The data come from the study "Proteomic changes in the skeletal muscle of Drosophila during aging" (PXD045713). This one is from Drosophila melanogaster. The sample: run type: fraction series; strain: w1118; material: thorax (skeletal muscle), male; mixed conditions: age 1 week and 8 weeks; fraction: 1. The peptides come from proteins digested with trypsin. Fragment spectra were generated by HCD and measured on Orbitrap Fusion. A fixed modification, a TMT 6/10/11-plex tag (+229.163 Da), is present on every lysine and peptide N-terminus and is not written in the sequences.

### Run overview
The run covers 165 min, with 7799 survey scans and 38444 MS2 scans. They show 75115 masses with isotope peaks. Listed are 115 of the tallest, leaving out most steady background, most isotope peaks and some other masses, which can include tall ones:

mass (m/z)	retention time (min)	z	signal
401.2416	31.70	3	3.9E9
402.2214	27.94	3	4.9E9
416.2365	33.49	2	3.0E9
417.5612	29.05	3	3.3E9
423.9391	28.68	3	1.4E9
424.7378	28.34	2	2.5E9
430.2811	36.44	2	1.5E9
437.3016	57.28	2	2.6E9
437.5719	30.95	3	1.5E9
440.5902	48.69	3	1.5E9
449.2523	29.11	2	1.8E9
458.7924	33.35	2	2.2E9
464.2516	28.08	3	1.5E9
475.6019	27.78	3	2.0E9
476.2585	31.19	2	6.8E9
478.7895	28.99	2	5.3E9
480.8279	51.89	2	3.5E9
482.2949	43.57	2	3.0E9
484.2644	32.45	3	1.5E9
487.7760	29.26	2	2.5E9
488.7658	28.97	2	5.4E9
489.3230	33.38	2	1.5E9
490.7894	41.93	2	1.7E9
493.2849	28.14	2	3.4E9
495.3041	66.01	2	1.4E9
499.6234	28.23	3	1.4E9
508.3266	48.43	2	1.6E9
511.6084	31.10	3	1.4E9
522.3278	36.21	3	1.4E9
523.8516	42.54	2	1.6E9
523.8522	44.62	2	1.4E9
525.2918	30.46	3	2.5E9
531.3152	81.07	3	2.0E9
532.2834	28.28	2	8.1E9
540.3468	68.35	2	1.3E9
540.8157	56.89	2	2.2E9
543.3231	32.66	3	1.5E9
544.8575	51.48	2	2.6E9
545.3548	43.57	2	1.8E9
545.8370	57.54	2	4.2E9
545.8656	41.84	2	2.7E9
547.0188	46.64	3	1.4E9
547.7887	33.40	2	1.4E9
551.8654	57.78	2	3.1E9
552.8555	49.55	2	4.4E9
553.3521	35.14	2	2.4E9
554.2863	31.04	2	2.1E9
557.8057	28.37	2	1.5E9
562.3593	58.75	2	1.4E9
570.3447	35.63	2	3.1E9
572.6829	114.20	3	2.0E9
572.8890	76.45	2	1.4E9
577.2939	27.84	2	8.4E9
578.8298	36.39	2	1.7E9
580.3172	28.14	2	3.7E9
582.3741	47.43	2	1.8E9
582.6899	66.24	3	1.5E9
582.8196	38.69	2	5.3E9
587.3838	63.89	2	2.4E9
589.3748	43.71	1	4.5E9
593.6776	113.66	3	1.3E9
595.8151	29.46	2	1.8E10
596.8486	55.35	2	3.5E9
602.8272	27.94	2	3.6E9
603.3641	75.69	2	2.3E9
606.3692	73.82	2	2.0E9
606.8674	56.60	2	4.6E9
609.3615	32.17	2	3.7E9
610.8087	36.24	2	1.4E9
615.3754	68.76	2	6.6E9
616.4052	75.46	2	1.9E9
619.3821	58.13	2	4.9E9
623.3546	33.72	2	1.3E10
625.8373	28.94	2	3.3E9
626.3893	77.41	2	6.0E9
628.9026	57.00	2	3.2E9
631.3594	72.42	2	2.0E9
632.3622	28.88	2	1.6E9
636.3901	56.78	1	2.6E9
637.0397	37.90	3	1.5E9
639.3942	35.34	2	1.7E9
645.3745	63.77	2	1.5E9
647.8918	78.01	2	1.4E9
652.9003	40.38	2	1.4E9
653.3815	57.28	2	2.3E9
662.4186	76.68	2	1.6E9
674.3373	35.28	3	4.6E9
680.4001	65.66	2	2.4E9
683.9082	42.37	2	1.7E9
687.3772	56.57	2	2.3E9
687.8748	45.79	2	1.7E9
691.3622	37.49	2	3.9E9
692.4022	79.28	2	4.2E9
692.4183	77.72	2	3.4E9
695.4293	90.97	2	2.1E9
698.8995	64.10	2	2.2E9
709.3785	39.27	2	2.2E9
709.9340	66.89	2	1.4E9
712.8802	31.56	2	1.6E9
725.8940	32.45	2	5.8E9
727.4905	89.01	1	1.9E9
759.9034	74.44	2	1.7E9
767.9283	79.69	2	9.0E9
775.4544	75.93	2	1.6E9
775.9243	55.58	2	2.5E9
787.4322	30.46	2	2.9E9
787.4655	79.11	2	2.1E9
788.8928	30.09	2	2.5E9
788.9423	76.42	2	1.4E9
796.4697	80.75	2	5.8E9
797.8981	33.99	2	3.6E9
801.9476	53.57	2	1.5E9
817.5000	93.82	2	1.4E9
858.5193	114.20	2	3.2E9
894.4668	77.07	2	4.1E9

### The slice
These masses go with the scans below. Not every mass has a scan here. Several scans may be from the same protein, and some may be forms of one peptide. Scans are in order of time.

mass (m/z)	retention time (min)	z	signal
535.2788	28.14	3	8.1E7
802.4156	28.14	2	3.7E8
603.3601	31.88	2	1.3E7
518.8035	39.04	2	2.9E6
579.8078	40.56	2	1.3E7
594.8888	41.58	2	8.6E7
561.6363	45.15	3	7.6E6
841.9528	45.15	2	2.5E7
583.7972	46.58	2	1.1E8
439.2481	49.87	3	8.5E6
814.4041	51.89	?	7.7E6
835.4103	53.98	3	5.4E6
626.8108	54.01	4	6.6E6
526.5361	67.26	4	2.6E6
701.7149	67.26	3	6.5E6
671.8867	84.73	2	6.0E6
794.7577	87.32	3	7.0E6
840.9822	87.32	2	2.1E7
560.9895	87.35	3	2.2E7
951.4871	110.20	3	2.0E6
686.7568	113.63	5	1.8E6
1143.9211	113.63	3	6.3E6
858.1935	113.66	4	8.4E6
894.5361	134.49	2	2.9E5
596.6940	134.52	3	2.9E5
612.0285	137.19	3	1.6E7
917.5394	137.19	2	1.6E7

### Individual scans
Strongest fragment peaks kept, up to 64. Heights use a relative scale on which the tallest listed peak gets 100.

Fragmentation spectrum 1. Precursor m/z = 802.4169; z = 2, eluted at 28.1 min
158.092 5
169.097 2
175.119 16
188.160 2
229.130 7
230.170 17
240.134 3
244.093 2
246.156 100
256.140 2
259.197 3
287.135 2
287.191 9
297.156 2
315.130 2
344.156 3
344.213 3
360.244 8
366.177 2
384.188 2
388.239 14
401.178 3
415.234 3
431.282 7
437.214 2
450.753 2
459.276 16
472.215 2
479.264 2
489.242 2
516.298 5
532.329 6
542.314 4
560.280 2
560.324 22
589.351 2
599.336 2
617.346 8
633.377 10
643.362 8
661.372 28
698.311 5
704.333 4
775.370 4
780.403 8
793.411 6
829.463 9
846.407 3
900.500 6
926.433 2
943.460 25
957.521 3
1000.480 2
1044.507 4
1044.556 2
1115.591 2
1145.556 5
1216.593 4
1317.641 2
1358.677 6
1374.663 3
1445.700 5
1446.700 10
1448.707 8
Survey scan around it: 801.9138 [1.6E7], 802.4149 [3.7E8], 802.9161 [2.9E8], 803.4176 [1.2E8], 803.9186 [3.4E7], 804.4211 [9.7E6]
Possible peptides:
#1 GTATTPAAGSAAGDAR: secure
Fragment annotation: 158.092 is y1-NH3; 169.097 is int. PA; 175.119 is y1; 229.130 is y2-NH3; 230.170 is whole tag; 240.134 is int. PAA; 244.093 is int. AGD; 246.156 is y2; 259.197 is a1; 287.135 is int. AAGS; 287.191 is b1; 297.156 is int. PAAG; 315.130 is int. AAGD; 344.156 is y3-NH3; 360.244 is a2; 384.188 is int. PAAGS; 388.239 is b2; 401.178 is y4-NH3; 431.282 is a3; 459.276 is b3; 472.215 is y5-NH3; 489.242 is y5; 532.329 is a4; 542.314 is b4-H2O; 560.280 is y6; 560.324 is b4; 633.377 is a5; 643.362 is b5-H2O; 661.372 is b5; 704.333 is y8; 775.370 is y9; 793.411 is precursor-H2O++; 829.463 is b7; 846.407 is y10; 900.500 is b8; 926.433 is y11-NH3; 943.460 is y11; 957.521 is b9; 1044.507 is y12; 1044.556 is b10; 1115.591 is b11; 1145.556 is y13; 1216.593 is y14; 1317.641 is y15; 1358.677 is b14

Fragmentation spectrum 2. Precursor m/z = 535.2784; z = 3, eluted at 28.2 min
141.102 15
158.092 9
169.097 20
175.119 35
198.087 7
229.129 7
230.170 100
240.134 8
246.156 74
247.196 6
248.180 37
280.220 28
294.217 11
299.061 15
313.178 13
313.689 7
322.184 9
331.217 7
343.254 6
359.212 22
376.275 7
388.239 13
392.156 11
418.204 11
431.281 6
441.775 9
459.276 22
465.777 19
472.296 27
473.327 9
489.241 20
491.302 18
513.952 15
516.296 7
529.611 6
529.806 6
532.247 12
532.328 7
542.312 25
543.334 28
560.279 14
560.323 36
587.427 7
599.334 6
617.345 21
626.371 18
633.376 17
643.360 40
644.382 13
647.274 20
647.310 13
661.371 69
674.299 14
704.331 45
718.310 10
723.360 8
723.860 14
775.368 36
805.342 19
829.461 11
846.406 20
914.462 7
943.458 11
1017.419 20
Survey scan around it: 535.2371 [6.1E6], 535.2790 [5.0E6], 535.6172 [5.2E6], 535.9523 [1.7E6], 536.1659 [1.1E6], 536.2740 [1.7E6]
Same neutral mass as scan 1, at another charge and at about the same time. The peaks in common include that scan's y1, y2, y5, y6, y8, y9, y10 and y11.
Possible peptides:
#1 GTATTPAAGSAAGDAR: secure
Fragment annotation: 141.102 is int. PA-CO; 158.092 is y1-NH3; 169.097 is int. PA; 175.119 is y1; 229.129 is y2-NH3; 230.170 is whole tag; 240.134 is int. PAA; 246.156 is y2; 388.239 is b2; 418.204 is y4; 431.281 is a3; 459.276 is b3; 489.241 is y5; 532.328 is a4; 542.312 is b4-H2O; 560.279 is y6; 560.323 is b4; 633.376 is a5; 643.360 is b5-H2O; 647.310 is y7; 661.371 is b5; 704.331 is y8; 775.368 is y9; 829.461 is b7; 846.406 is y10; 943.458 is y11

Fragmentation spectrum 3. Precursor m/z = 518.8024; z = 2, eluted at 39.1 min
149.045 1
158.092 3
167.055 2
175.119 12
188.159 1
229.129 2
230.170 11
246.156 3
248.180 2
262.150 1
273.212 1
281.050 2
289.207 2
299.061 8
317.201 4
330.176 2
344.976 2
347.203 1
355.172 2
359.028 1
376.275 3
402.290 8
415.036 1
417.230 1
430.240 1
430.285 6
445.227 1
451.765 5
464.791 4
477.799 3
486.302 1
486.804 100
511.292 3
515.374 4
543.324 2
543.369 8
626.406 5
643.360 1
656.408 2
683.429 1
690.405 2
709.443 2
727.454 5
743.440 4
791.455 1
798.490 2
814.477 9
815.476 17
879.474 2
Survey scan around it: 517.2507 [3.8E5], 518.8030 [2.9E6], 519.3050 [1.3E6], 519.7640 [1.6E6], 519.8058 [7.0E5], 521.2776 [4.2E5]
Possible peptides:
#1 SILM[+15.9949]TAR: secure
Fragment annotation: 158.092 is y1-NH3; 175.119 is y1; 229.129 is y2-NH3; 230.170 is whole tag; 246.156 is y2; 289.207 is a1; 317.201 is b1; 330.176 is y3-NH3; 347.203 is y3; 402.290 is a2; 430.240 is y4-CH4SO; 430.285 is b2; 486.804 is precursor-CH4SO++; 515.374 is a3; 543.324 is y5-CH4SO; 543.369 is b3; 626.406 is b4-CH4SO; 656.408 is y6-CH4SO; 690.405 is b4; 727.454 is b5-CH4SO; 791.455 is b5; 798.490 is b6-CH4SO

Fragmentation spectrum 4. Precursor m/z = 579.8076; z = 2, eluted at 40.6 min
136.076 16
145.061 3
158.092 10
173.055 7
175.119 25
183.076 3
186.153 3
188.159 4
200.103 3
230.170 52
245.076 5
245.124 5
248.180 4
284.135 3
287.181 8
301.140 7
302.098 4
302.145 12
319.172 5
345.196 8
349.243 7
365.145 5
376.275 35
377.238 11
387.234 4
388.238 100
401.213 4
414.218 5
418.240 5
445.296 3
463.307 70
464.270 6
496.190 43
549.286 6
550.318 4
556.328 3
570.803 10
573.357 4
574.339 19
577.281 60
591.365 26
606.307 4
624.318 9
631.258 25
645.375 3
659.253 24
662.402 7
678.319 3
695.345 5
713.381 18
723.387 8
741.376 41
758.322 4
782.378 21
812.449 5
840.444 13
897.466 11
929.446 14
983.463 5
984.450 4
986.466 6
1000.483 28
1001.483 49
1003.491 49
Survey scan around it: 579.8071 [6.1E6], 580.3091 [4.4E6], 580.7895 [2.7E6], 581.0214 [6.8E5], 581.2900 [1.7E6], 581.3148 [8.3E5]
Possible peptides:
#1 FSNYVGSR: secure
Fragment annotation: 136.076 is immonium Y; 158.092 is y1-NH3; 175.119 is y1; 230.170 is whole tag; 245.124 is y2-NH3; 302.145 is y3-NH3; 319.172 is y3; 349.243 is a1; 365.145 is int. SNY; 377.238 is b1; 401.213 is y4-NH3; 418.240 is y4; 464.270 is b2; 550.318 is a3; 570.803 is precursor-H2O++; 678.319 is y6-NH3; 695.345 is y6; 713.381 is a4; 741.376 is b4; 782.378 is y7; 812.449 is a5; 840.444 is b5; 897.466 is b6

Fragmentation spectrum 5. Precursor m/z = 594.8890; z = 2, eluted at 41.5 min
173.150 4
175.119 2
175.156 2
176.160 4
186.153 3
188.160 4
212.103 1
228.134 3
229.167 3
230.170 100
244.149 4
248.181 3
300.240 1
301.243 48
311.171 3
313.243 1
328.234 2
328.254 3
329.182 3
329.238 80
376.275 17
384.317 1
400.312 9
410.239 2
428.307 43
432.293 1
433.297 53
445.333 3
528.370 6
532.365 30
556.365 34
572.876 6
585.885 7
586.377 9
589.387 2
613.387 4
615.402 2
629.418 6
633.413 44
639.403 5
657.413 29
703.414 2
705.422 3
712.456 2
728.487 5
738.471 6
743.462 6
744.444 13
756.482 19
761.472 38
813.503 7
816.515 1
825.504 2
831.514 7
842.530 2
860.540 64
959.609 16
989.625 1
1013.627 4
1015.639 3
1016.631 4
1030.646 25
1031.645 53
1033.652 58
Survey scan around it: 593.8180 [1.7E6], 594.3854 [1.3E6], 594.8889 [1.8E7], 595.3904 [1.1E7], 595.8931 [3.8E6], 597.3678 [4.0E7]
Possible peptides:
#1 VVQTVGK: secure
Fragment annotation: 228.134 is int. VQ; 230.170 is whole tag; 301.243 is a1; 311.171 is int. VQT-H2O; 329.182 is int. VQT; 329.238 is b1; 376.275 is y1; 400.312 is a2; 428.307 is b2; 433.297 is y2; 528.370 is a3; 532.365 is y3; 556.365 is b3; 585.885 is precursor-H2O++; 586.377 is precursor-NH3++; 615.402 is y4-H2O; 629.418 is a4; 633.413 is y4; 639.403 is b4-H2O; 657.413 is b4; 728.487 is a5; 738.471 is b5-H2O; 743.462 is y5-H2O; 744.444 is y5-NH3; 756.482 is b5; 761.472 is y5; 813.503 is b6; 842.530 is y6-H2O; 860.540 is y6

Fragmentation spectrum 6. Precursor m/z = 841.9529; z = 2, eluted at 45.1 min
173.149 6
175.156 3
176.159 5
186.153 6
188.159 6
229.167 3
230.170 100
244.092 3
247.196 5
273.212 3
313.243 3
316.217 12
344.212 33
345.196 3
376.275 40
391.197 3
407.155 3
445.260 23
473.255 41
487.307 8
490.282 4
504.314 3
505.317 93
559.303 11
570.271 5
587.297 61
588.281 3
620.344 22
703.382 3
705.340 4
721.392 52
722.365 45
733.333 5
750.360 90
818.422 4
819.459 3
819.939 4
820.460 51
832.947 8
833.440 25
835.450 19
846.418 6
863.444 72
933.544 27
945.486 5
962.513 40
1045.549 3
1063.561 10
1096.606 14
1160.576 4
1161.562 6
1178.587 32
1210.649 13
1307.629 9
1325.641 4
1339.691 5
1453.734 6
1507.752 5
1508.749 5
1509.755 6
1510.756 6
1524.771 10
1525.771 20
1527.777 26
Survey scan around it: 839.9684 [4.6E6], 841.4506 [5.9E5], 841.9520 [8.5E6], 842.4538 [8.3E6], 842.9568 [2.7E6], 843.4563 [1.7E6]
Possible peptides:
#1 NENYIVTDEK: secure
Fragment annotation: 230.170 is whole tag; 244.092 is int. EN; 316.217 is a1; 344.212 is b1; 376.275 is y1; 391.197 is int. NYI; 407.155 is int. ENY; 445.260 is a2; 473.255 is b2; 487.307 is y2-H2O; 505.317 is y2; 559.303 is a3; 570.271 is b3-NH3; 587.297 is b3; 620.344 is y3; 703.382 is y4-H2O; 721.392 is y4; 722.365 is a4; 733.333 is b4-NH3; 750.360 is b4; 820.460 is y5; 832.947 is precursor-H2O++; 833.440 is precursor-NH3++; 835.450 is a5; 846.418 is b5-NH3; 863.444 is b5; 933.544 is y6; 945.486 is b6-NH3; 962.513 is b6; 1045.549 is b7-H2O; 1063.561 is b7; 1096.606 is y7; 1160.576 is b8-H2O; 1161.562 is b8-NH3; 1178.587 is b8; 1210.649 is y8; 1307.629 is b9; 1339.691 is y9

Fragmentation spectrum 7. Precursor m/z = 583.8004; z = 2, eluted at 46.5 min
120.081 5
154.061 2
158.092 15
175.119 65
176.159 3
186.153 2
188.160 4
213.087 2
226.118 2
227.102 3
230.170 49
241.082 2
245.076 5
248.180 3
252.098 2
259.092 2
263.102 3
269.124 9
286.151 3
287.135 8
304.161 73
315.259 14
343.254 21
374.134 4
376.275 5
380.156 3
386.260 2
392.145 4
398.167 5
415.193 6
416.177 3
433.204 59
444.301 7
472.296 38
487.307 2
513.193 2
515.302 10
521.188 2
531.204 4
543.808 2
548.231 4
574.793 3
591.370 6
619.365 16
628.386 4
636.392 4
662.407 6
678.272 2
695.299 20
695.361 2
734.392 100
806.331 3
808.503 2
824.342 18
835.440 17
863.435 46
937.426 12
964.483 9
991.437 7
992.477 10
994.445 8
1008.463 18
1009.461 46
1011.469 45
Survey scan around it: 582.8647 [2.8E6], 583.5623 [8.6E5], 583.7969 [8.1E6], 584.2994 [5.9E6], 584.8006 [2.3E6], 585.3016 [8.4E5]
Possible peptides:
#1 LEFDEER: secure
Fragment annotation: 120.081 is immonium F; 158.092 is y1-NH3; 175.119 is y1; 230.170 is whole tag; 241.082 is int. EE-H2O; 245.076 is int. DE; 259.092 is int. EE; 263.102 is int. FD; 286.151 is y2-H2O; 287.135 is y2-NH3; 304.161 is y2; 315.259 is a1; 343.254 is b1; 374.134 is int. EFD-H2O; 392.145 is int. EFD; 415.193 is y3-H2O; 416.177 is y3-NH3; 433.204 is y3; 444.301 is a2; 472.296 is b2; 521.188 is int. EFDE; 531.204 is y4-NH3; 548.231 is y4; 574.793 is precursor-H2O++; 591.370 is a3; 619.365 is b3; 678.272 is y5-NH3; 695.299 is y5; 734.392 is b4; 806.331 is y6-H2O; 824.342 is y6; 835.440 is a5; 863.435 is b5; 964.483 is a6; 992.477 is b6

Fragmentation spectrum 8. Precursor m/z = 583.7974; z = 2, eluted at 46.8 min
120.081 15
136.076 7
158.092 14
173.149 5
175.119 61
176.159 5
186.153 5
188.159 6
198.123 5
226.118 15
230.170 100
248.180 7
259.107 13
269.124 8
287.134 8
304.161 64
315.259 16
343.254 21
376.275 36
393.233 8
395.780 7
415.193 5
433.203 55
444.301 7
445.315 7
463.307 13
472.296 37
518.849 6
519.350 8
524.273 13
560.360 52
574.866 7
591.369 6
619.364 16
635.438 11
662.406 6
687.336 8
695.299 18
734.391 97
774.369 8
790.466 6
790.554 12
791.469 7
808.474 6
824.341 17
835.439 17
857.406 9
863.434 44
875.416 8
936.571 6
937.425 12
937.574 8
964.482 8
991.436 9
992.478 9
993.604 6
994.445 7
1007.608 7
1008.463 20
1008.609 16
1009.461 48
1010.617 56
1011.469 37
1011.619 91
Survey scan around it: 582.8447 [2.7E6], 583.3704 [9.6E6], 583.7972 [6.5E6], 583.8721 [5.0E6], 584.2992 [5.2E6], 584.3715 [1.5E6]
Same precursor as scan 7 and at about the same time. The peaks in common include scan 7's b4, b5, b6, y1, y2, y3, y5 and y6.
Possible peptides:
#1 LEFDEER: secure
Fragment annotation: 120.081 is immonium F; 158.092 is y1-NH3; 175.119 is y1; 230.170 is whole tag; 287.134 is y2-NH3; 304.161 is y2; 315.259 is a1; 343.254 is b1; 415.193 is y3-H2O; 433.203 is y3; 444.301 is a2; 472.296 is b2; 591.369 is a3; 619.364 is b3; 695.299 is y5; 734.391 is b4; 824.341 is y6; 835.439 is a5; 863.434 is b5; 964.482 is a6; 992.478 is b6

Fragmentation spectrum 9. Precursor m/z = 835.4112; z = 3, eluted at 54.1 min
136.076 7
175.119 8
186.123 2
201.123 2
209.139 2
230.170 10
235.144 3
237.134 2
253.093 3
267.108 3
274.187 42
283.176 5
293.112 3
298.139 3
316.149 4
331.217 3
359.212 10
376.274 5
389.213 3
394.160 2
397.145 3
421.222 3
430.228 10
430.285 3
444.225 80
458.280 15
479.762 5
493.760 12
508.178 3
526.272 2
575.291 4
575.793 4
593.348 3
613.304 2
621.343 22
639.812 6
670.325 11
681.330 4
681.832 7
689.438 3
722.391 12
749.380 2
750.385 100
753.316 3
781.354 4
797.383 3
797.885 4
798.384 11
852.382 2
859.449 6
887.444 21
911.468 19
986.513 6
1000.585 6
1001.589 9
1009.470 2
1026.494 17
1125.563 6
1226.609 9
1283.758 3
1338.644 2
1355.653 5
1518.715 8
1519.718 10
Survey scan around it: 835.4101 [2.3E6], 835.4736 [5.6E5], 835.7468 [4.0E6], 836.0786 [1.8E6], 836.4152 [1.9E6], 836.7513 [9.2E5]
Possible peptides:
#1 EVYEHVYETVDIQGSHDVR: secure
Fragment annotation: 136.076 is immonium Y; 175.119 is y1; 201.123 is int. TV; 209.139 is int. HV-CO; 230.170 is whole tag; 237.134 is int. HV; 253.093 is int. HD; 267.108 is int. EH; 274.187 is y2; 293.112 is int. YE; 298.139 is int. TVD-H2O; 316.149 is int. TVD; 331.217 is a1; 359.212 is b1; 389.213 is y3; 394.160 is int. YET; 397.145 is int. GSHD; 430.285 is a2; 444.225 is b5++; 458.280 is b2; 493.760 is b6++; 526.272 is y4; 575.291 is b7++; 575.793 is b7++ iso1; 593.348 is a3; 613.304 is y5; 621.343 is b3; 639.812 is b8++; 670.325 is y6; 681.330 is b9-H2O++; 681.832 is b9-H2O++ iso1; 722.391 is a4; 750.385 is b4; 781.354 is y7-NH3; 797.383 is b11++; 797.885 is b11++ iso1; 798.384 is y7; 859.449 is a5; 887.444 is b5; 911.468 is y8; 986.513 is b6; 1009.470 is y9-NH3; 1026.494 is y9; 1125.563 is y10; 1226.609 is y11; 1355.653 is y12; 1518.715 is y13; 1519.718 is y13 iso1

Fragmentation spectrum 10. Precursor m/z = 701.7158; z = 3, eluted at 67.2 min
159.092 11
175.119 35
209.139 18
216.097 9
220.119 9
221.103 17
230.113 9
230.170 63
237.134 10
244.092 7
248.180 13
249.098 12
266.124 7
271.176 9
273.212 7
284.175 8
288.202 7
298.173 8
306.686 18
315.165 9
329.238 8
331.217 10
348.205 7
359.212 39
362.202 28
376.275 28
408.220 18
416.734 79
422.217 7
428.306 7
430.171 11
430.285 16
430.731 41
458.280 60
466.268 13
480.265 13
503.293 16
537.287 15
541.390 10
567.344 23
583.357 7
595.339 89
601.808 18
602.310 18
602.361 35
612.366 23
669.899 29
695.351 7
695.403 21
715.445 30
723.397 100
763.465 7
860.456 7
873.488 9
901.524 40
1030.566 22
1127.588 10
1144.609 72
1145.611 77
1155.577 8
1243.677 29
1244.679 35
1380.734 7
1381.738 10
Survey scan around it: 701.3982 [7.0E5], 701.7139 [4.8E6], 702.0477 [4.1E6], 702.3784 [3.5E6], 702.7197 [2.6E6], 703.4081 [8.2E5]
Possible peptides:
#1 EVHQHVNEWISQVIR: secure
Fragment annotation: 159.092 is immonium W; 175.119 is y1; 209.139 is int. VH-CO; 216.097 is int. SQ; 230.170 is whole tag; 237.134 is int. VH; 244.092 is int. NE; 266.124 is int. HQ; 271.176 is y2-NH3; 288.202 is y2; 298.173 is b3++; 315.165 is int. SQV; 331.217 is a1; 359.212 is b1; 362.202 is b4++; 422.217 is b5-NH3++; 430.171 is int. NEW; 430.285 is a2; 430.731 is b5++; 458.280 is b2; 480.265 is b6++; 537.287 is b7++; 567.344 is a3; 595.339 is b3; 601.808 is b8++; 602.310 is b8++ iso1; 602.361 is y5; 695.403 is a4; 715.445 is y6; 723.397 is b4; 860.456 is b5; 901.524 is y7; 1030.566 is y8; 1127.588 is y9-NH3; 1144.609 is y9; 1145.611 is y9 iso1; 1243.677 is y10; 1244.679 is y10 iso1; 1380.734 is y11; 1381.738 is y11 iso1

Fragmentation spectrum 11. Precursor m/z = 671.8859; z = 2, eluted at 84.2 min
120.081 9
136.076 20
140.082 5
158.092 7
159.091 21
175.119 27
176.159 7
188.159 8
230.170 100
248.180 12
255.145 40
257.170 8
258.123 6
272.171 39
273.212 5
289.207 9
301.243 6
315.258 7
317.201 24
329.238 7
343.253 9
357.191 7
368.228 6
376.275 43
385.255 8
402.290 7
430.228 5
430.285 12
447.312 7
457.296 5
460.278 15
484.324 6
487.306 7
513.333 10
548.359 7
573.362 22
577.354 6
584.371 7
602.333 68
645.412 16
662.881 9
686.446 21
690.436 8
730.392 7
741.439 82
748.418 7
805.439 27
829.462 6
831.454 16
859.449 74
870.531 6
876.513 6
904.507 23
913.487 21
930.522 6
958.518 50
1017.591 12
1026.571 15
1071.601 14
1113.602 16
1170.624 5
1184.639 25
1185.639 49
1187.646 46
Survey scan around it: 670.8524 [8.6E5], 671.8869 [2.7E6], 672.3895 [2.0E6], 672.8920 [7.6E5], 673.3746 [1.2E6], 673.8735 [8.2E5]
Possible peptides:
#1 SLGDAWVIPR: secure
Fragment annotation: 158.092 is y1-NH3; 159.091 is immonium W; 175.119 is y1; 230.170 is whole tag; 255.145 is y2-NH3; 258.123 is int. AW; 272.171 is y2; 289.207 is a1; 317.201 is b1; 357.191 is int. AWV; 368.228 is y3-NH3; 385.255 is y3; 402.290 is a2; 430.285 is b2; 484.324 is y4; 487.306 is b3; 602.333 is b4; 662.881 is precursor-H2O++; 741.439 is y6; 831.454 is a6; 859.449 is b6; 913.487 is y8; 930.522 is a7; 958.518 is b7; 1026.571 is y9; 1071.601 is b8

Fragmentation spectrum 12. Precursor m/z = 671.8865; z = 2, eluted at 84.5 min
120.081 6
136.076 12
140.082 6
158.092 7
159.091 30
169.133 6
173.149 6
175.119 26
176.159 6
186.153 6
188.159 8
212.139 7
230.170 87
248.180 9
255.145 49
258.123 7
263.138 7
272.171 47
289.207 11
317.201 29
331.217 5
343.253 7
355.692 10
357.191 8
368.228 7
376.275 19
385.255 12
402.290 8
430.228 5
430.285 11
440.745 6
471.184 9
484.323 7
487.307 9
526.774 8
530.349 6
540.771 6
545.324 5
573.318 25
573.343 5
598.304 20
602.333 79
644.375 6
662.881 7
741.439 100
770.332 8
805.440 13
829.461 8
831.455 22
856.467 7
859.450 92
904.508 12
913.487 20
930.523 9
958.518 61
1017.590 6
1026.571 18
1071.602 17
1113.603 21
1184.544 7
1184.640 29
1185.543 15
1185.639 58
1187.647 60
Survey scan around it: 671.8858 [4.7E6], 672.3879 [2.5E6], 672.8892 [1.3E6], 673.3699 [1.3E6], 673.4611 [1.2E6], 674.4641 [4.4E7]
Same precursor as scan 11 and at about the same time. The peaks in common include scan 11's b8, y1, y2, y3, y4, y6, y8 and y9.
Possible peptides:
#1 SLGDAWVIPR: secure
Fragment annotation: 158.092 is y1-NH3; 159.091 is immonium W; 175.119 is y1; 230.170 is whole tag; 255.145 is y2-NH3; 258.123 is int. AW; 272.171 is y2; 289.207 is a1; 317.201 is b1; 357.191 is int. AWV; 368.228 is y3-NH3; 385.255 is y3; 402.290 is a2; 430.285 is b2; 484.323 is y4; 487.307 is b3; 602.333 is b4; 662.881 is precursor-H2O++; 741.439 is y6; 831.455 is a6; 856.467 is y7; 859.450 is b6; 913.487 is y8; 930.523 is a7; 958.518 is b7; 1026.571 is y9; 1071.602 is b8

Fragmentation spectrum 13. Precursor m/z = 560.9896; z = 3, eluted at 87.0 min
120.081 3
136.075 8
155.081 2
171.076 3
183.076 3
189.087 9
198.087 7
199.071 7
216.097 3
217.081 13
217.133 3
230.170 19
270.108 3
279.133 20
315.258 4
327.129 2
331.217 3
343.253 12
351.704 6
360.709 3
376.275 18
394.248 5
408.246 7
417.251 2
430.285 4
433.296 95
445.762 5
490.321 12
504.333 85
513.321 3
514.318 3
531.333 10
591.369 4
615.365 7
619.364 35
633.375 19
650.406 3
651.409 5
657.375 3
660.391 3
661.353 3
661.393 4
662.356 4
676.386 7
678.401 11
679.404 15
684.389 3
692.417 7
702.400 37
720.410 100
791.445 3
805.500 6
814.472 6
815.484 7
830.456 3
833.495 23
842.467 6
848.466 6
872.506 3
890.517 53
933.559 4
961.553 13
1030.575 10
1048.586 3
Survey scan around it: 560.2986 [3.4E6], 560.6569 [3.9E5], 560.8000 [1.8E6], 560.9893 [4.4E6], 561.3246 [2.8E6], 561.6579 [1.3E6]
Possible peptides:
#1 LFETLGASEAGK: secure
Fragment annotation: 120.081 is immonium F; 189.087 is int. SE-CO; 198.087 is int. GAS-H2O; 199.071 is int. SE-H2O; 216.097 is int. GAS; 217.081 is int. SE; 230.170 is whole tag; 315.258 is a1; 343.253 is b1; 351.704 is y5-H2O++; 360.709 is y5++; 376.275 is y1; 433.296 is y2; 490.321 is b2; 504.333 is y3; 591.369 is a3; 615.365 is y4-H2O; 619.364 is b3; 633.375 is y4; 692.417 is a4; 702.400 is b4-H2O; 720.410 is b4; 791.445 is y6; 805.500 is a5; 815.484 is b5-H2O; 830.456 is y7-H2O; 833.495 is b5; 848.466 is y7; 872.506 is b6-H2O; 890.517 is b6; 933.559 is a7; 961.553 is b7; 1030.575 is b8-H2O; 1048.586 is b8

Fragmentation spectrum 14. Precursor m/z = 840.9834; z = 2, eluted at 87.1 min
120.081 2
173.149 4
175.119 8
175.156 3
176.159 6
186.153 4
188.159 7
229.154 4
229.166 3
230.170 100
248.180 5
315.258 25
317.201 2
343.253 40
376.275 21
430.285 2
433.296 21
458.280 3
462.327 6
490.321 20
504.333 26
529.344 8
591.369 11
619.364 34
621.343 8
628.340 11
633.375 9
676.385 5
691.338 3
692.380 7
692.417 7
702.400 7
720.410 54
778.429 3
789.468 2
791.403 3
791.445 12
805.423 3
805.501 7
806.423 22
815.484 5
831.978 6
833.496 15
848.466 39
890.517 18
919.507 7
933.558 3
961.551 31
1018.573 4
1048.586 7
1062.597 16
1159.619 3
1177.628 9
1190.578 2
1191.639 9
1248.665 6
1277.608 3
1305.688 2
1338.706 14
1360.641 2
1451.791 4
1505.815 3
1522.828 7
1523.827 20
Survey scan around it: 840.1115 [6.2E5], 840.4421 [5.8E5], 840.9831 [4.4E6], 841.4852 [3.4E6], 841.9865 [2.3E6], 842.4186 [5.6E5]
The same neutral mass as scan 13, in a different charge state and at about the same time. Shared peaks include scan 13's b7, b8, y1, y2, y3, y4, y6 and y7.
Possible peptides:
#1 LFETLGASEAGK: secure
Fragment annotation: 120.081 is immonium F; 230.170 is whole tag; 315.258 is a1; 343.253 is b1; 376.275 is y1; 433.296 is y2; 462.327 is a2; 490.321 is b2; 504.333 is y3; 591.369 is a3; 619.364 is b3; 633.375 is y4; 692.417 is a4; 702.400 is b4-H2O; 720.410 is b4; 791.445 is y6; 805.501 is a5; 815.484 is b5-H2O; 831.978 is precursor-H2O++; 833.496 is b5; 848.466 is y7; 890.517 is b6; 933.558 is a7; 961.551 is b7; 1048.586 is b8; 1062.597 is y9; 1159.619 is b9-H2O; 1177.628 is b9; 1191.639 is y10; 1248.665 is b10; 1305.688 is b11; 1338.706 is y11

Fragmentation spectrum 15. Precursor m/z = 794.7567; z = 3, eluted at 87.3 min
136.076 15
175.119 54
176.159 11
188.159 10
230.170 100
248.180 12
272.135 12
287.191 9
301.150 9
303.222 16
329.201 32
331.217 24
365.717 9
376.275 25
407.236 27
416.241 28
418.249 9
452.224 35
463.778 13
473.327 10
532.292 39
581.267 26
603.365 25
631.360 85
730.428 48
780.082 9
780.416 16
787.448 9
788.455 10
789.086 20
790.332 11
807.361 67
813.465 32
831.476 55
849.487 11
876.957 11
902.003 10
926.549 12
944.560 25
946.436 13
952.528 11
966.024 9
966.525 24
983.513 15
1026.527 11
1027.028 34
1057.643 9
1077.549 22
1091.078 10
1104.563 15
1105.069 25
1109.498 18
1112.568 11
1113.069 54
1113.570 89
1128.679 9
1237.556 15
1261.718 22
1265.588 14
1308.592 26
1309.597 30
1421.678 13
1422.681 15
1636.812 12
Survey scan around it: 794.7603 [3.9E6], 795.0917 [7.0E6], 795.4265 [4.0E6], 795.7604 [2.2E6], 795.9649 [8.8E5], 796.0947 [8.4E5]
Possible peptides:
#1 TSGGVVTLLAQYRPEEYNR: secure
Fragment annotation: 136.076 is immonium Y; 175.119 is y1; 230.170 is whole tag; 272.135 is y2-NH3; 301.150 is int. SGGV; 303.222 is a1; 331.217 is b1; 418.249 is b2; 452.224 is y3; 532.292 is b4; 581.267 is y4; 603.365 is a5; 631.360 is b5; 730.428 is b6; 788.455 is b13++; 789.086 is precursor-NH3+++; 790.332 is y6-NH3; 807.361 is y6; 813.465 is b7-H2O; 831.476 is b7; 926.549 is b8-H2O; 944.560 is b8; 946.436 is y7-NH3; 966.024 is b16++; 1026.527 is y18++; 1057.643 is b9; 1109.498 is y8-NH3; 1128.679 is b10; 1237.556 is y9-NH3; 1308.592 is y10-NH3; 1309.597 is y10-NH3 iso1; 1421.678 is y11-NH3; 1422.681 is y11-NH3 iso1

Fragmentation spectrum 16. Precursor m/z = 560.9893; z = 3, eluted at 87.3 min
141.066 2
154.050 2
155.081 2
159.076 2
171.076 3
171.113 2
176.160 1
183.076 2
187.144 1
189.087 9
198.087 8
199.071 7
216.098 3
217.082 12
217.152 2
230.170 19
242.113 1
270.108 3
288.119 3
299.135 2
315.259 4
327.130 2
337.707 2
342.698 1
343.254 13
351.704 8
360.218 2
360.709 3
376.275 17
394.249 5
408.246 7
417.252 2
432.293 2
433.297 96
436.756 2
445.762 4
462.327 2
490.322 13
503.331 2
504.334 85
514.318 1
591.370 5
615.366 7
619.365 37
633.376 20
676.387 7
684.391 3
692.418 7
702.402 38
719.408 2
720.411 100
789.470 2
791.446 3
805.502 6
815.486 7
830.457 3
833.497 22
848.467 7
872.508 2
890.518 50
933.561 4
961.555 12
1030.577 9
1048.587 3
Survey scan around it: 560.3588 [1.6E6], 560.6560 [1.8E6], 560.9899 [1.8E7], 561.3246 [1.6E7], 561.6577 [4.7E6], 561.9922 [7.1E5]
Same precursor as scan 13 and at about the same time. Recurring here: scan 13's b8, y1, y2, y3, y4, y5++, y6 and y7.
Possible peptides:
#1 LFETLGASEAGK: secure
Fragment annotation: 141.066 is int. AS-H2O; 159.076 is int. AS; 171.113 is int. LG; 189.087 is int. SE-CO; 198.087 is int. GAS-H2O; 199.071 is int. SE-H2O; 216.098 is int. GAS; 217.082 is int. SE; 217.152 is y2++; 230.170 is whole tag; 270.108 is int. ASE-H2O; 288.119 is int. ASE; 315.259 is a1; 343.254 is b1; 351.704 is y5-H2O++; 360.709 is y5++; 376.275 is y1; 433.297 is y2; 462.327 is a2; 490.322 is b2; 504.334 is y3; 591.370 is a3; 615.366 is y4-H2O; 619.365 is b3; 633.376 is y4; 692.418 is a4; 702.402 is b4-H2O; 720.411 is b4; 791.446 is y6; 805.502 is a5; 815.486 is b5-H2O; 830.457 is y7-H2O; 833.497 is b5; 848.467 is y7; 872.508 is b6-H2O; 890.518 is b6; 933.561 is a7; 961.555 is b7; 1030.577 is b8-H2O; 1048.587 is b8

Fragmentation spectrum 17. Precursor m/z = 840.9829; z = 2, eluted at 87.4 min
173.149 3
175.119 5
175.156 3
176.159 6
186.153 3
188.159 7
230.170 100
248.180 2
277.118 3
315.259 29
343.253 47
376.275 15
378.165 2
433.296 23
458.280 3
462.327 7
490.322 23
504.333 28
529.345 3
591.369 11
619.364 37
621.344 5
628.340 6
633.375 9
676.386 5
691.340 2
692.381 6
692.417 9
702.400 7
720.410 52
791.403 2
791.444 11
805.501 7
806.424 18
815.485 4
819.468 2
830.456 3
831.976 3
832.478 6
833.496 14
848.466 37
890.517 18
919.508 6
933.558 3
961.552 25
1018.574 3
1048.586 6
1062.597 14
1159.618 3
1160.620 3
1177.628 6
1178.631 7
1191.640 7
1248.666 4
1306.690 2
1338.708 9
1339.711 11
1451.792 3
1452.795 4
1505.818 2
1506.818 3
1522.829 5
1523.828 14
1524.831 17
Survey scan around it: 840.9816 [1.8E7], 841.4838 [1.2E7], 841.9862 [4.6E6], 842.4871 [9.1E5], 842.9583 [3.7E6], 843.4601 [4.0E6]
Same precursor as scan 14 and at about the same time. Recurring here: that scan's y2, y3, y4, y6, y7, y9, y10 and y11.
Possible peptides:
#1 LFETLGASEAGK: secure
Fragment annotation: 230.170 is whole tag; 277.118 is int. FE; 315.259 is a1; 343.253 is b1; 376.275 is y1; 378.165 is int. FET; 433.296 is y2; 462.327 is a2; 490.322 is b2; 504.333 is y3; 591.369 is a3; 619.364 is b3; 633.375 is y4; 692.417 is a4; 702.400 is b4-H2O; 720.410 is b4; 791.444 is y6; 805.501 is a5; 815.485 is b5-H2O; 830.456 is y7-H2O; 831.976 is precursor-H2O++; 832.478 is precursor-H2O++ iso1; 833.496 is b5; 848.466 is y7; 890.517 is b6; 933.558 is a7; 961.552 is b7; 1048.586 is b8; 1062.597 is y9; 1159.618 is b9-H2O; 1160.620 is b9-H2O iso1; 1177.628 is b9; 1178.631 is b9 iso1; 1191.640 is y10; 1248.666 is b10; 1338.708 is y11; 1339.711 is y11 iso1

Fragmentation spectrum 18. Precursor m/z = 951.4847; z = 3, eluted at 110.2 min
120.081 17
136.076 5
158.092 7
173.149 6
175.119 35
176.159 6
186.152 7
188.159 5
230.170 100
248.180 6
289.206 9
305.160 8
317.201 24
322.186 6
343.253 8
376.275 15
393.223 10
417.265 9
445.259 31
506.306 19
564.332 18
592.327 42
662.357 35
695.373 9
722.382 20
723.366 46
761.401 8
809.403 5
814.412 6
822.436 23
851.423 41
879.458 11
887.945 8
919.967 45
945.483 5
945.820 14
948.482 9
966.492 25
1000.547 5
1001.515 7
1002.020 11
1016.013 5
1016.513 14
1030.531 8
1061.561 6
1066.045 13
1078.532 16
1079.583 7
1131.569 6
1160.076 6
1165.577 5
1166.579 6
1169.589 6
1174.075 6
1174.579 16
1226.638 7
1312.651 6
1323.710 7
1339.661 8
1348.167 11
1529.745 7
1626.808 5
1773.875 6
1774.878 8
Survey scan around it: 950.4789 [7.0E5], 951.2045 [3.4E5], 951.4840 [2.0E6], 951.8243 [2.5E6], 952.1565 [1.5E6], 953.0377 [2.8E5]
Possible peptides:
#1 SQFMVGSIFTSDKDESEIAFR: secure
Fragment annotation: 120.081 is immonium F; 158.092 is y1-NH3; 175.119 is y1; 230.170 is whole tag; 289.206 is a1; 305.160 is y2-NH3; 317.201 is b1; 322.186 is y2; 393.223 is y3; 417.265 is a2; 445.259 is b2; 506.306 is y4; 564.332 is a3; 592.327 is b3; 662.357 is y9++; 695.373 is a4; 722.382 is y6; 723.366 is b4; 822.436 is b5; 851.423 is y7; 879.458 is b6; 945.483 is precursor-H2O+++; 945.820 is precursor-NH3+++; 948.482 is b7-H2O; 966.492 is b7; 1001.515 is b14++; 1002.020 is b14++ iso1; 1016.013 is y16++; 1061.561 is b8-H2O; 1066.045 is b15++; 1079.583 is b8; 1174.075 is b17++; 1174.579 is b17++ iso1; 1226.638 is b9; 1323.710 is y9; 1339.661 is b20++; 1529.745 is b12; 1626.808 is y12; 1773.875 is y13; 1774.878 is y13 iso1

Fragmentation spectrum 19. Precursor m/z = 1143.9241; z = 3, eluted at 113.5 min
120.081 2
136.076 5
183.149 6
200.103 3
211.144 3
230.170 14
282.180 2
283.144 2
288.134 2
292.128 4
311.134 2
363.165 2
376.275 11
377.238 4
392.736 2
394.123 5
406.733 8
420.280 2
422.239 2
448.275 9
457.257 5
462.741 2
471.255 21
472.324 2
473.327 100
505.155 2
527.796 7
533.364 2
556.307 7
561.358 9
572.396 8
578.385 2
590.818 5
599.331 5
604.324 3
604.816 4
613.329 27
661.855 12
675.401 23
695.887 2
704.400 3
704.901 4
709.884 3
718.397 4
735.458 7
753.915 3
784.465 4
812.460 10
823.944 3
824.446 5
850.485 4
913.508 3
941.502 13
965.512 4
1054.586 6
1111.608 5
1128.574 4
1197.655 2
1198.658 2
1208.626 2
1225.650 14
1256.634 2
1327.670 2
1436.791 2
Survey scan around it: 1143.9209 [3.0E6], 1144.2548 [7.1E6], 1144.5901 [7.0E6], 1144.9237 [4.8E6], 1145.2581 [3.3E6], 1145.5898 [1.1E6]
Possible peptides:
#1 FAINHELGNPIAGTFYQAQYDDYVPK: secure
Fragment annotation: 120.081 is immonium F; 136.076 is immonium Y; 183.149 is int. PI-CO; 200.103 is int. QA; 211.144 is int. PI; 230.170 is whole tag; 282.180 is int. PIA; 292.128 is int. YQ; 363.165 is int. YQA; 376.275 is y1; 377.238 is b1; 394.123 is int. YDD; 406.733 is b5++; 420.280 is a2; 448.275 is b2; 462.741 is b6-NH3++; 471.255 is b6++; 473.327 is y2; 527.796 is b7++; 533.364 is a3; 556.307 is b8++; 561.358 is b3; 572.396 is y3; 604.324 is b9-H2O++; 604.816 is b9-NH3++; 613.329 is b9++; 661.855 is b10++; 675.401 is b4; 709.884 is b11-NH3++; 718.397 is b11++; 735.458 is y4; 753.915 is b12++; 784.465 is a5; 812.460 is b5; 823.944 is b14-H2O++; 824.446 is b14-H2O++ iso1; 850.485 is y5; 913.508 is a6; 941.502 is b6; 965.512 is y6; 1054.586 is b7; 1111.608 is b8; 1128.574 is y7; 1197.655 is a9; 1198.658 is a9 iso1; 1208.626 is b9-NH3; 1225.650 is b9; 1256.634 is y8; 1327.670 is y9

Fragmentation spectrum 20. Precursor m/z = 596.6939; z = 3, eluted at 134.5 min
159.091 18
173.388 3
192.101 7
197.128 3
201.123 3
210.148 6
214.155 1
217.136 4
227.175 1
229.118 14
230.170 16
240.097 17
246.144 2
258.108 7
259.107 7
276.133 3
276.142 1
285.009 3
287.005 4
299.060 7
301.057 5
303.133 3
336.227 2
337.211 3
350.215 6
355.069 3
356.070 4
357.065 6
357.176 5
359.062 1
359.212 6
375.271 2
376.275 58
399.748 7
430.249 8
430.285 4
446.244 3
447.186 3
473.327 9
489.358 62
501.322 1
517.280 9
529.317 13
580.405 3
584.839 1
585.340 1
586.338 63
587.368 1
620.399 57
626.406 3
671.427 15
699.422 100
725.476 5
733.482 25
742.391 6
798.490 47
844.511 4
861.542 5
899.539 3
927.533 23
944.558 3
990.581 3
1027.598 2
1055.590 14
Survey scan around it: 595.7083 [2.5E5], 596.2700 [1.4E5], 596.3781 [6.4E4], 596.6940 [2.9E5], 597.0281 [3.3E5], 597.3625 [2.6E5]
Possible peptides:
#1 EAVGIVEQLMLK: secure
Fragment annotation: 201.123 is int. VE-CO; 229.118 is int. VE; 230.170 is whole tag; 240.097 is int. EQ-H2O; 258.108 is int. EQ; 357.176 is int. VEQ; 359.212 is b1; 376.275 is y1; 430.249 is b2; 489.358 is y2; 501.322 is a3; 529.317 is b3; 586.338 is b4; 620.399 is y3; 671.427 is a5; 699.422 is b5; 733.482 is y4; 798.490 is b6; 844.511 is y5-NH3; 861.542 is y5; 899.539 is a7; 927.533 is b7; 990.581 is y6; 1027.598 is a8; 1055.590 is b8

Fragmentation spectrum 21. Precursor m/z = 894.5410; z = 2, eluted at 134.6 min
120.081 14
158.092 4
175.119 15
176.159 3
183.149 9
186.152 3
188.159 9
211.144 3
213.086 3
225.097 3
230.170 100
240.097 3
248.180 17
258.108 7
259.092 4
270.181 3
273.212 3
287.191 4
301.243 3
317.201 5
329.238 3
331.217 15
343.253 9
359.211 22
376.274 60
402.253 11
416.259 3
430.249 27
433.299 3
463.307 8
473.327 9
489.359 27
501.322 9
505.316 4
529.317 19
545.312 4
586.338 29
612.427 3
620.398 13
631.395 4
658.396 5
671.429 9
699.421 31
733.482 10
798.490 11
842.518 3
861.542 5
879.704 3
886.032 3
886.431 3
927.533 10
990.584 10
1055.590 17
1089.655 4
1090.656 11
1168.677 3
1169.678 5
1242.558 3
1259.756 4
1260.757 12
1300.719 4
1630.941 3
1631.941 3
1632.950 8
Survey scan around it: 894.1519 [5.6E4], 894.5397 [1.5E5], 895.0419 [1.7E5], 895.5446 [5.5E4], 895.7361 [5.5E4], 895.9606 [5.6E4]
The same neutral mass as scan 20, in a different charge state and at about the same time. Recurring here: that scan's b7, b8, y1, y2, y3, y4, y5 and y6.
Possible peptides:
#1 EAVGIVEQLMLK: secure
Fragment annotation: 230.170 is whole tag; 240.097 is int. EQ-H2O; 258.108 is int. EQ; 270.181 is int. VGI; 331.217 is a1; 359.211 is b1; 376.274 is y1; 402.253 is a2; 430.249 is b2; 489.359 is y2; 501.322 is a3; 529.317 is b3; 586.338 is b4; 620.398 is y3; 671.429 is a5; 699.421 is b5; 733.482 is y4; 798.490 is b6; 861.542 is y5; 927.533 is b7; 990.584 is y6; 1055.590 is b8; 1089.655 is y7; 1168.677 is b9; 1169.678 is b9 iso1; 1259.756 is y9

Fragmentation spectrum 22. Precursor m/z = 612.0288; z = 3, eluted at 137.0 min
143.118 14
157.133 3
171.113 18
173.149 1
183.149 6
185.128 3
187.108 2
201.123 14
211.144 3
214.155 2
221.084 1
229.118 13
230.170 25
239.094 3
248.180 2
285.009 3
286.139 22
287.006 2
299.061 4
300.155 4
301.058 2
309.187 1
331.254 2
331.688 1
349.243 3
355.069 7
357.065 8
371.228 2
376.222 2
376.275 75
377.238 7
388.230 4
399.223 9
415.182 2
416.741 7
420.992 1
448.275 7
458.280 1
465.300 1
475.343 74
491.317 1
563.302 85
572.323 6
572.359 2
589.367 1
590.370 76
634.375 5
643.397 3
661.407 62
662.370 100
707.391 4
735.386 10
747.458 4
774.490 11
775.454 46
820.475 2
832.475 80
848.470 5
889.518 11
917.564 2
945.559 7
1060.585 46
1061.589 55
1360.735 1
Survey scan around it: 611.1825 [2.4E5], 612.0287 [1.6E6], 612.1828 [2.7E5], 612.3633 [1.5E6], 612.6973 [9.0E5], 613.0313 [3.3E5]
Possible peptides:
#1 FADVLGLDLADVK: secure
Fragment annotation: 143.118 is int. LG-CO; 157.133 is int. LA-CO; 171.113 is int. LG; 185.128 is int. LA; 201.123 is int. LD-CO; 229.118 is int. LD; 230.170 is whole tag; 286.139 is int. ADV; 300.155 is int. DLA; 349.243 is a1; 376.275 is y1; 377.238 is b1; 399.223 is int. ADVL; 415.182 is int. DLAD; 448.275 is b2; 475.343 is y2; 563.302 is b3; 572.359 is y3-H2O; 590.370 is y3; 634.375 is a4; 643.397 is y4-H2O; 661.407 is y4; 662.370 is b4; 747.458 is a5; 774.490 is y5; 775.454 is b5; 832.475 is b6; 889.518 is y6; 917.564 is a7; 945.559 is b7; 1060.585 is b8; 1061.589 is b8 iso1
Likely interfering peptide: IDNYIPIF [z=2] - 376.222 is y3; 458.280 is b2; 572.323 is b3; 735.386 is b4; 848.470 is b5

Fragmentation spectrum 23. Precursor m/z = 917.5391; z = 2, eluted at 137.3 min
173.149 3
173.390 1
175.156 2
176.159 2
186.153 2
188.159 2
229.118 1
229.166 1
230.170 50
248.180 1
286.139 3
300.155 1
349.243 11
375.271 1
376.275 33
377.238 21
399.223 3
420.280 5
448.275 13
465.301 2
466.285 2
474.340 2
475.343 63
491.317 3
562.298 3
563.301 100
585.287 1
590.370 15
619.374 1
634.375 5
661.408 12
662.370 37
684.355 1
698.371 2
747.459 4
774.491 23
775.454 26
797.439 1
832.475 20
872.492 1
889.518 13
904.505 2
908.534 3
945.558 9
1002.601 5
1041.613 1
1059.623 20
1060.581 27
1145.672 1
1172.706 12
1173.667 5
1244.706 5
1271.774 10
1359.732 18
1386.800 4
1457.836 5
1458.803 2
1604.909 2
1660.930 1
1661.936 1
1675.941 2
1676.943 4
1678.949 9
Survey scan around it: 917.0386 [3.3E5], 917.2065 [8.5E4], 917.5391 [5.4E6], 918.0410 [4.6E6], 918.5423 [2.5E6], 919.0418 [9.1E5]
The same neutral mass as scan 22, in a different charge state and at about the same time. Recurring here: scan 22's b7, b8, y1, y2, y3, y4, y5 and y6.
Possible peptides:
#1 FADVLGLDLADVK: secure
Fragment annotation: 229.118 is int. LD; 230.170 is whole tag; 286.139 is int. ADV; 300.155 is int. DLA; 349.243 is a1; 376.275 is y1; 377.238 is b1; 399.223 is int. ADVL; 420.280 is a2; 448.275 is b2; 475.343 is y2; 563.301 is b3; 590.370 is y3; 634.375 is a4; 661.408 is y4; 662.370 is b4; 747.459 is a5; 774.491 is y5; 775.454 is b5; 832.475 is b6; 872.492 is y6-NH3; 889.518 is y6; 908.534 is precursor-H2O++; 945.558 is b7; 1002.601 is y7; 1041.613 is y8-H2O; 1059.623 is y8; 1060.581 is b8; 1145.672 is a9; 1172.706 is y9; 1173.667 is b9; 1244.706 is b10; 1271.774 is y10; 1359.732 is b11; 1386.800 is y11; 1457.836 is y12; 1458.803 is b12

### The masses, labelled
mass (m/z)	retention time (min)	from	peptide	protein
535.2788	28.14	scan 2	GTATTPAAGSAAGDAR	dlg1 (or a close relative)
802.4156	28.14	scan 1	GTATTPAAGSAAGDAR	dlg1 (or a close relative)
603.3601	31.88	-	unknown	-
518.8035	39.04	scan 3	SILM[+15.9949]TAR	GstD9-RA
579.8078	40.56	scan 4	FSNYVGSR	dlg1
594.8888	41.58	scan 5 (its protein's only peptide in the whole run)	VVQTVGK	HnRNP-K (rests on one peptide)
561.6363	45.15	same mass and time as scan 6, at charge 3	NENYIVTDEK	Alpha-mannosidase (Q29QV3)
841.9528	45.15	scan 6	NENYIVTDEK	Alpha-mannosidase (Q29QV3)
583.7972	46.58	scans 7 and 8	LEFDEER	GH14494p (Q9VI09)
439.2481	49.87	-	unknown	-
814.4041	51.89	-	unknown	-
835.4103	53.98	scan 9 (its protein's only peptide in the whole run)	EVYEHVYETVDIQGSHDVR	veli (rests on one peptide)
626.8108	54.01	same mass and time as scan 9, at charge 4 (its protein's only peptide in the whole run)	EVYEHVYETVDIQGSHDVR	veli (rests on one peptide)
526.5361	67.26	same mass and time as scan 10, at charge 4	EVHQHVNEWISQVIR	Alpha-mannosidase (Q29QV3)
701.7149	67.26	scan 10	EVHQHVNEWISQVIR	Alpha-mannosidase (Q29QV3)
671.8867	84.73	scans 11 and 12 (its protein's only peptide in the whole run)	SLGDAWVIPR	aru (rests on one peptide)
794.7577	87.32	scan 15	TSGGVVTLLAQYRPEEYNR	dlg1 (or a close relative)
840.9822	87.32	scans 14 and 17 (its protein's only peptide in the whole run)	LFETLGASEAGK	38C.55 (rests on one peptide)
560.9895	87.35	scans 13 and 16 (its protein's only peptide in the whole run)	LFETLGASEAGK	38C.55 (rests on one peptide)
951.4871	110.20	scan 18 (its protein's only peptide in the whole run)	SQFMVGSIFTSDKDESEIAFR	clumsy (rests on one peptide)
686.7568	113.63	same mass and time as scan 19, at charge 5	FAINHELGNPIAGTFYQAQYDDYVPK	GH14494p (Q9VI09)
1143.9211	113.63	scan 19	FAINHELGNPIAGTFYQAQYDDYVPK	GH14494p (Q9VI09)
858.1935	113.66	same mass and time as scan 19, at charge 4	FAINHELGNPIAGTFYQAQYDDYVPK	GH14494p (Q9VI09)
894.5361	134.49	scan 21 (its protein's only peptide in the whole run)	EAVGIVEQLMLK	Uncharacterized protein, isoform D (A0A6H2EG45) (rests on one peptide)
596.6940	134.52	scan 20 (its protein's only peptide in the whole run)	EAVGIVEQLMLK	Uncharacterized protein, isoform D (A0A6H2EG45) (rests on one peptide)
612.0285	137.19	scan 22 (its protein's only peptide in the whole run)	FADVLGLDLADVK	Gbs-76A (rests on one peptide)
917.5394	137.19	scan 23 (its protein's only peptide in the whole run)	FADVLGLDLADVK	Gbs-76A (rests on one peptide)

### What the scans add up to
- Scans 1, 2, 4 and 15: 3 peptides of Isoform K of Disks large 1 tumor suppressor protein (dlg1, P31007-9). These scans cover residues 15-22, 245-260 and 515-533 of its 911 residues. 2 of the peptides could also come from a close relative.
- Scans 6 and 10: 2 peptides of Alpha-mannosidase (Q29QV3). These scans cover residues 485-494 and 644-658 of its 968 residues.
- Scans 7, 8 and 19: 2 peptides of GH14494p (Dmel\CG17919, Q9VI09). These scans cover residues 146-152 and 169-194 of its 202 residues.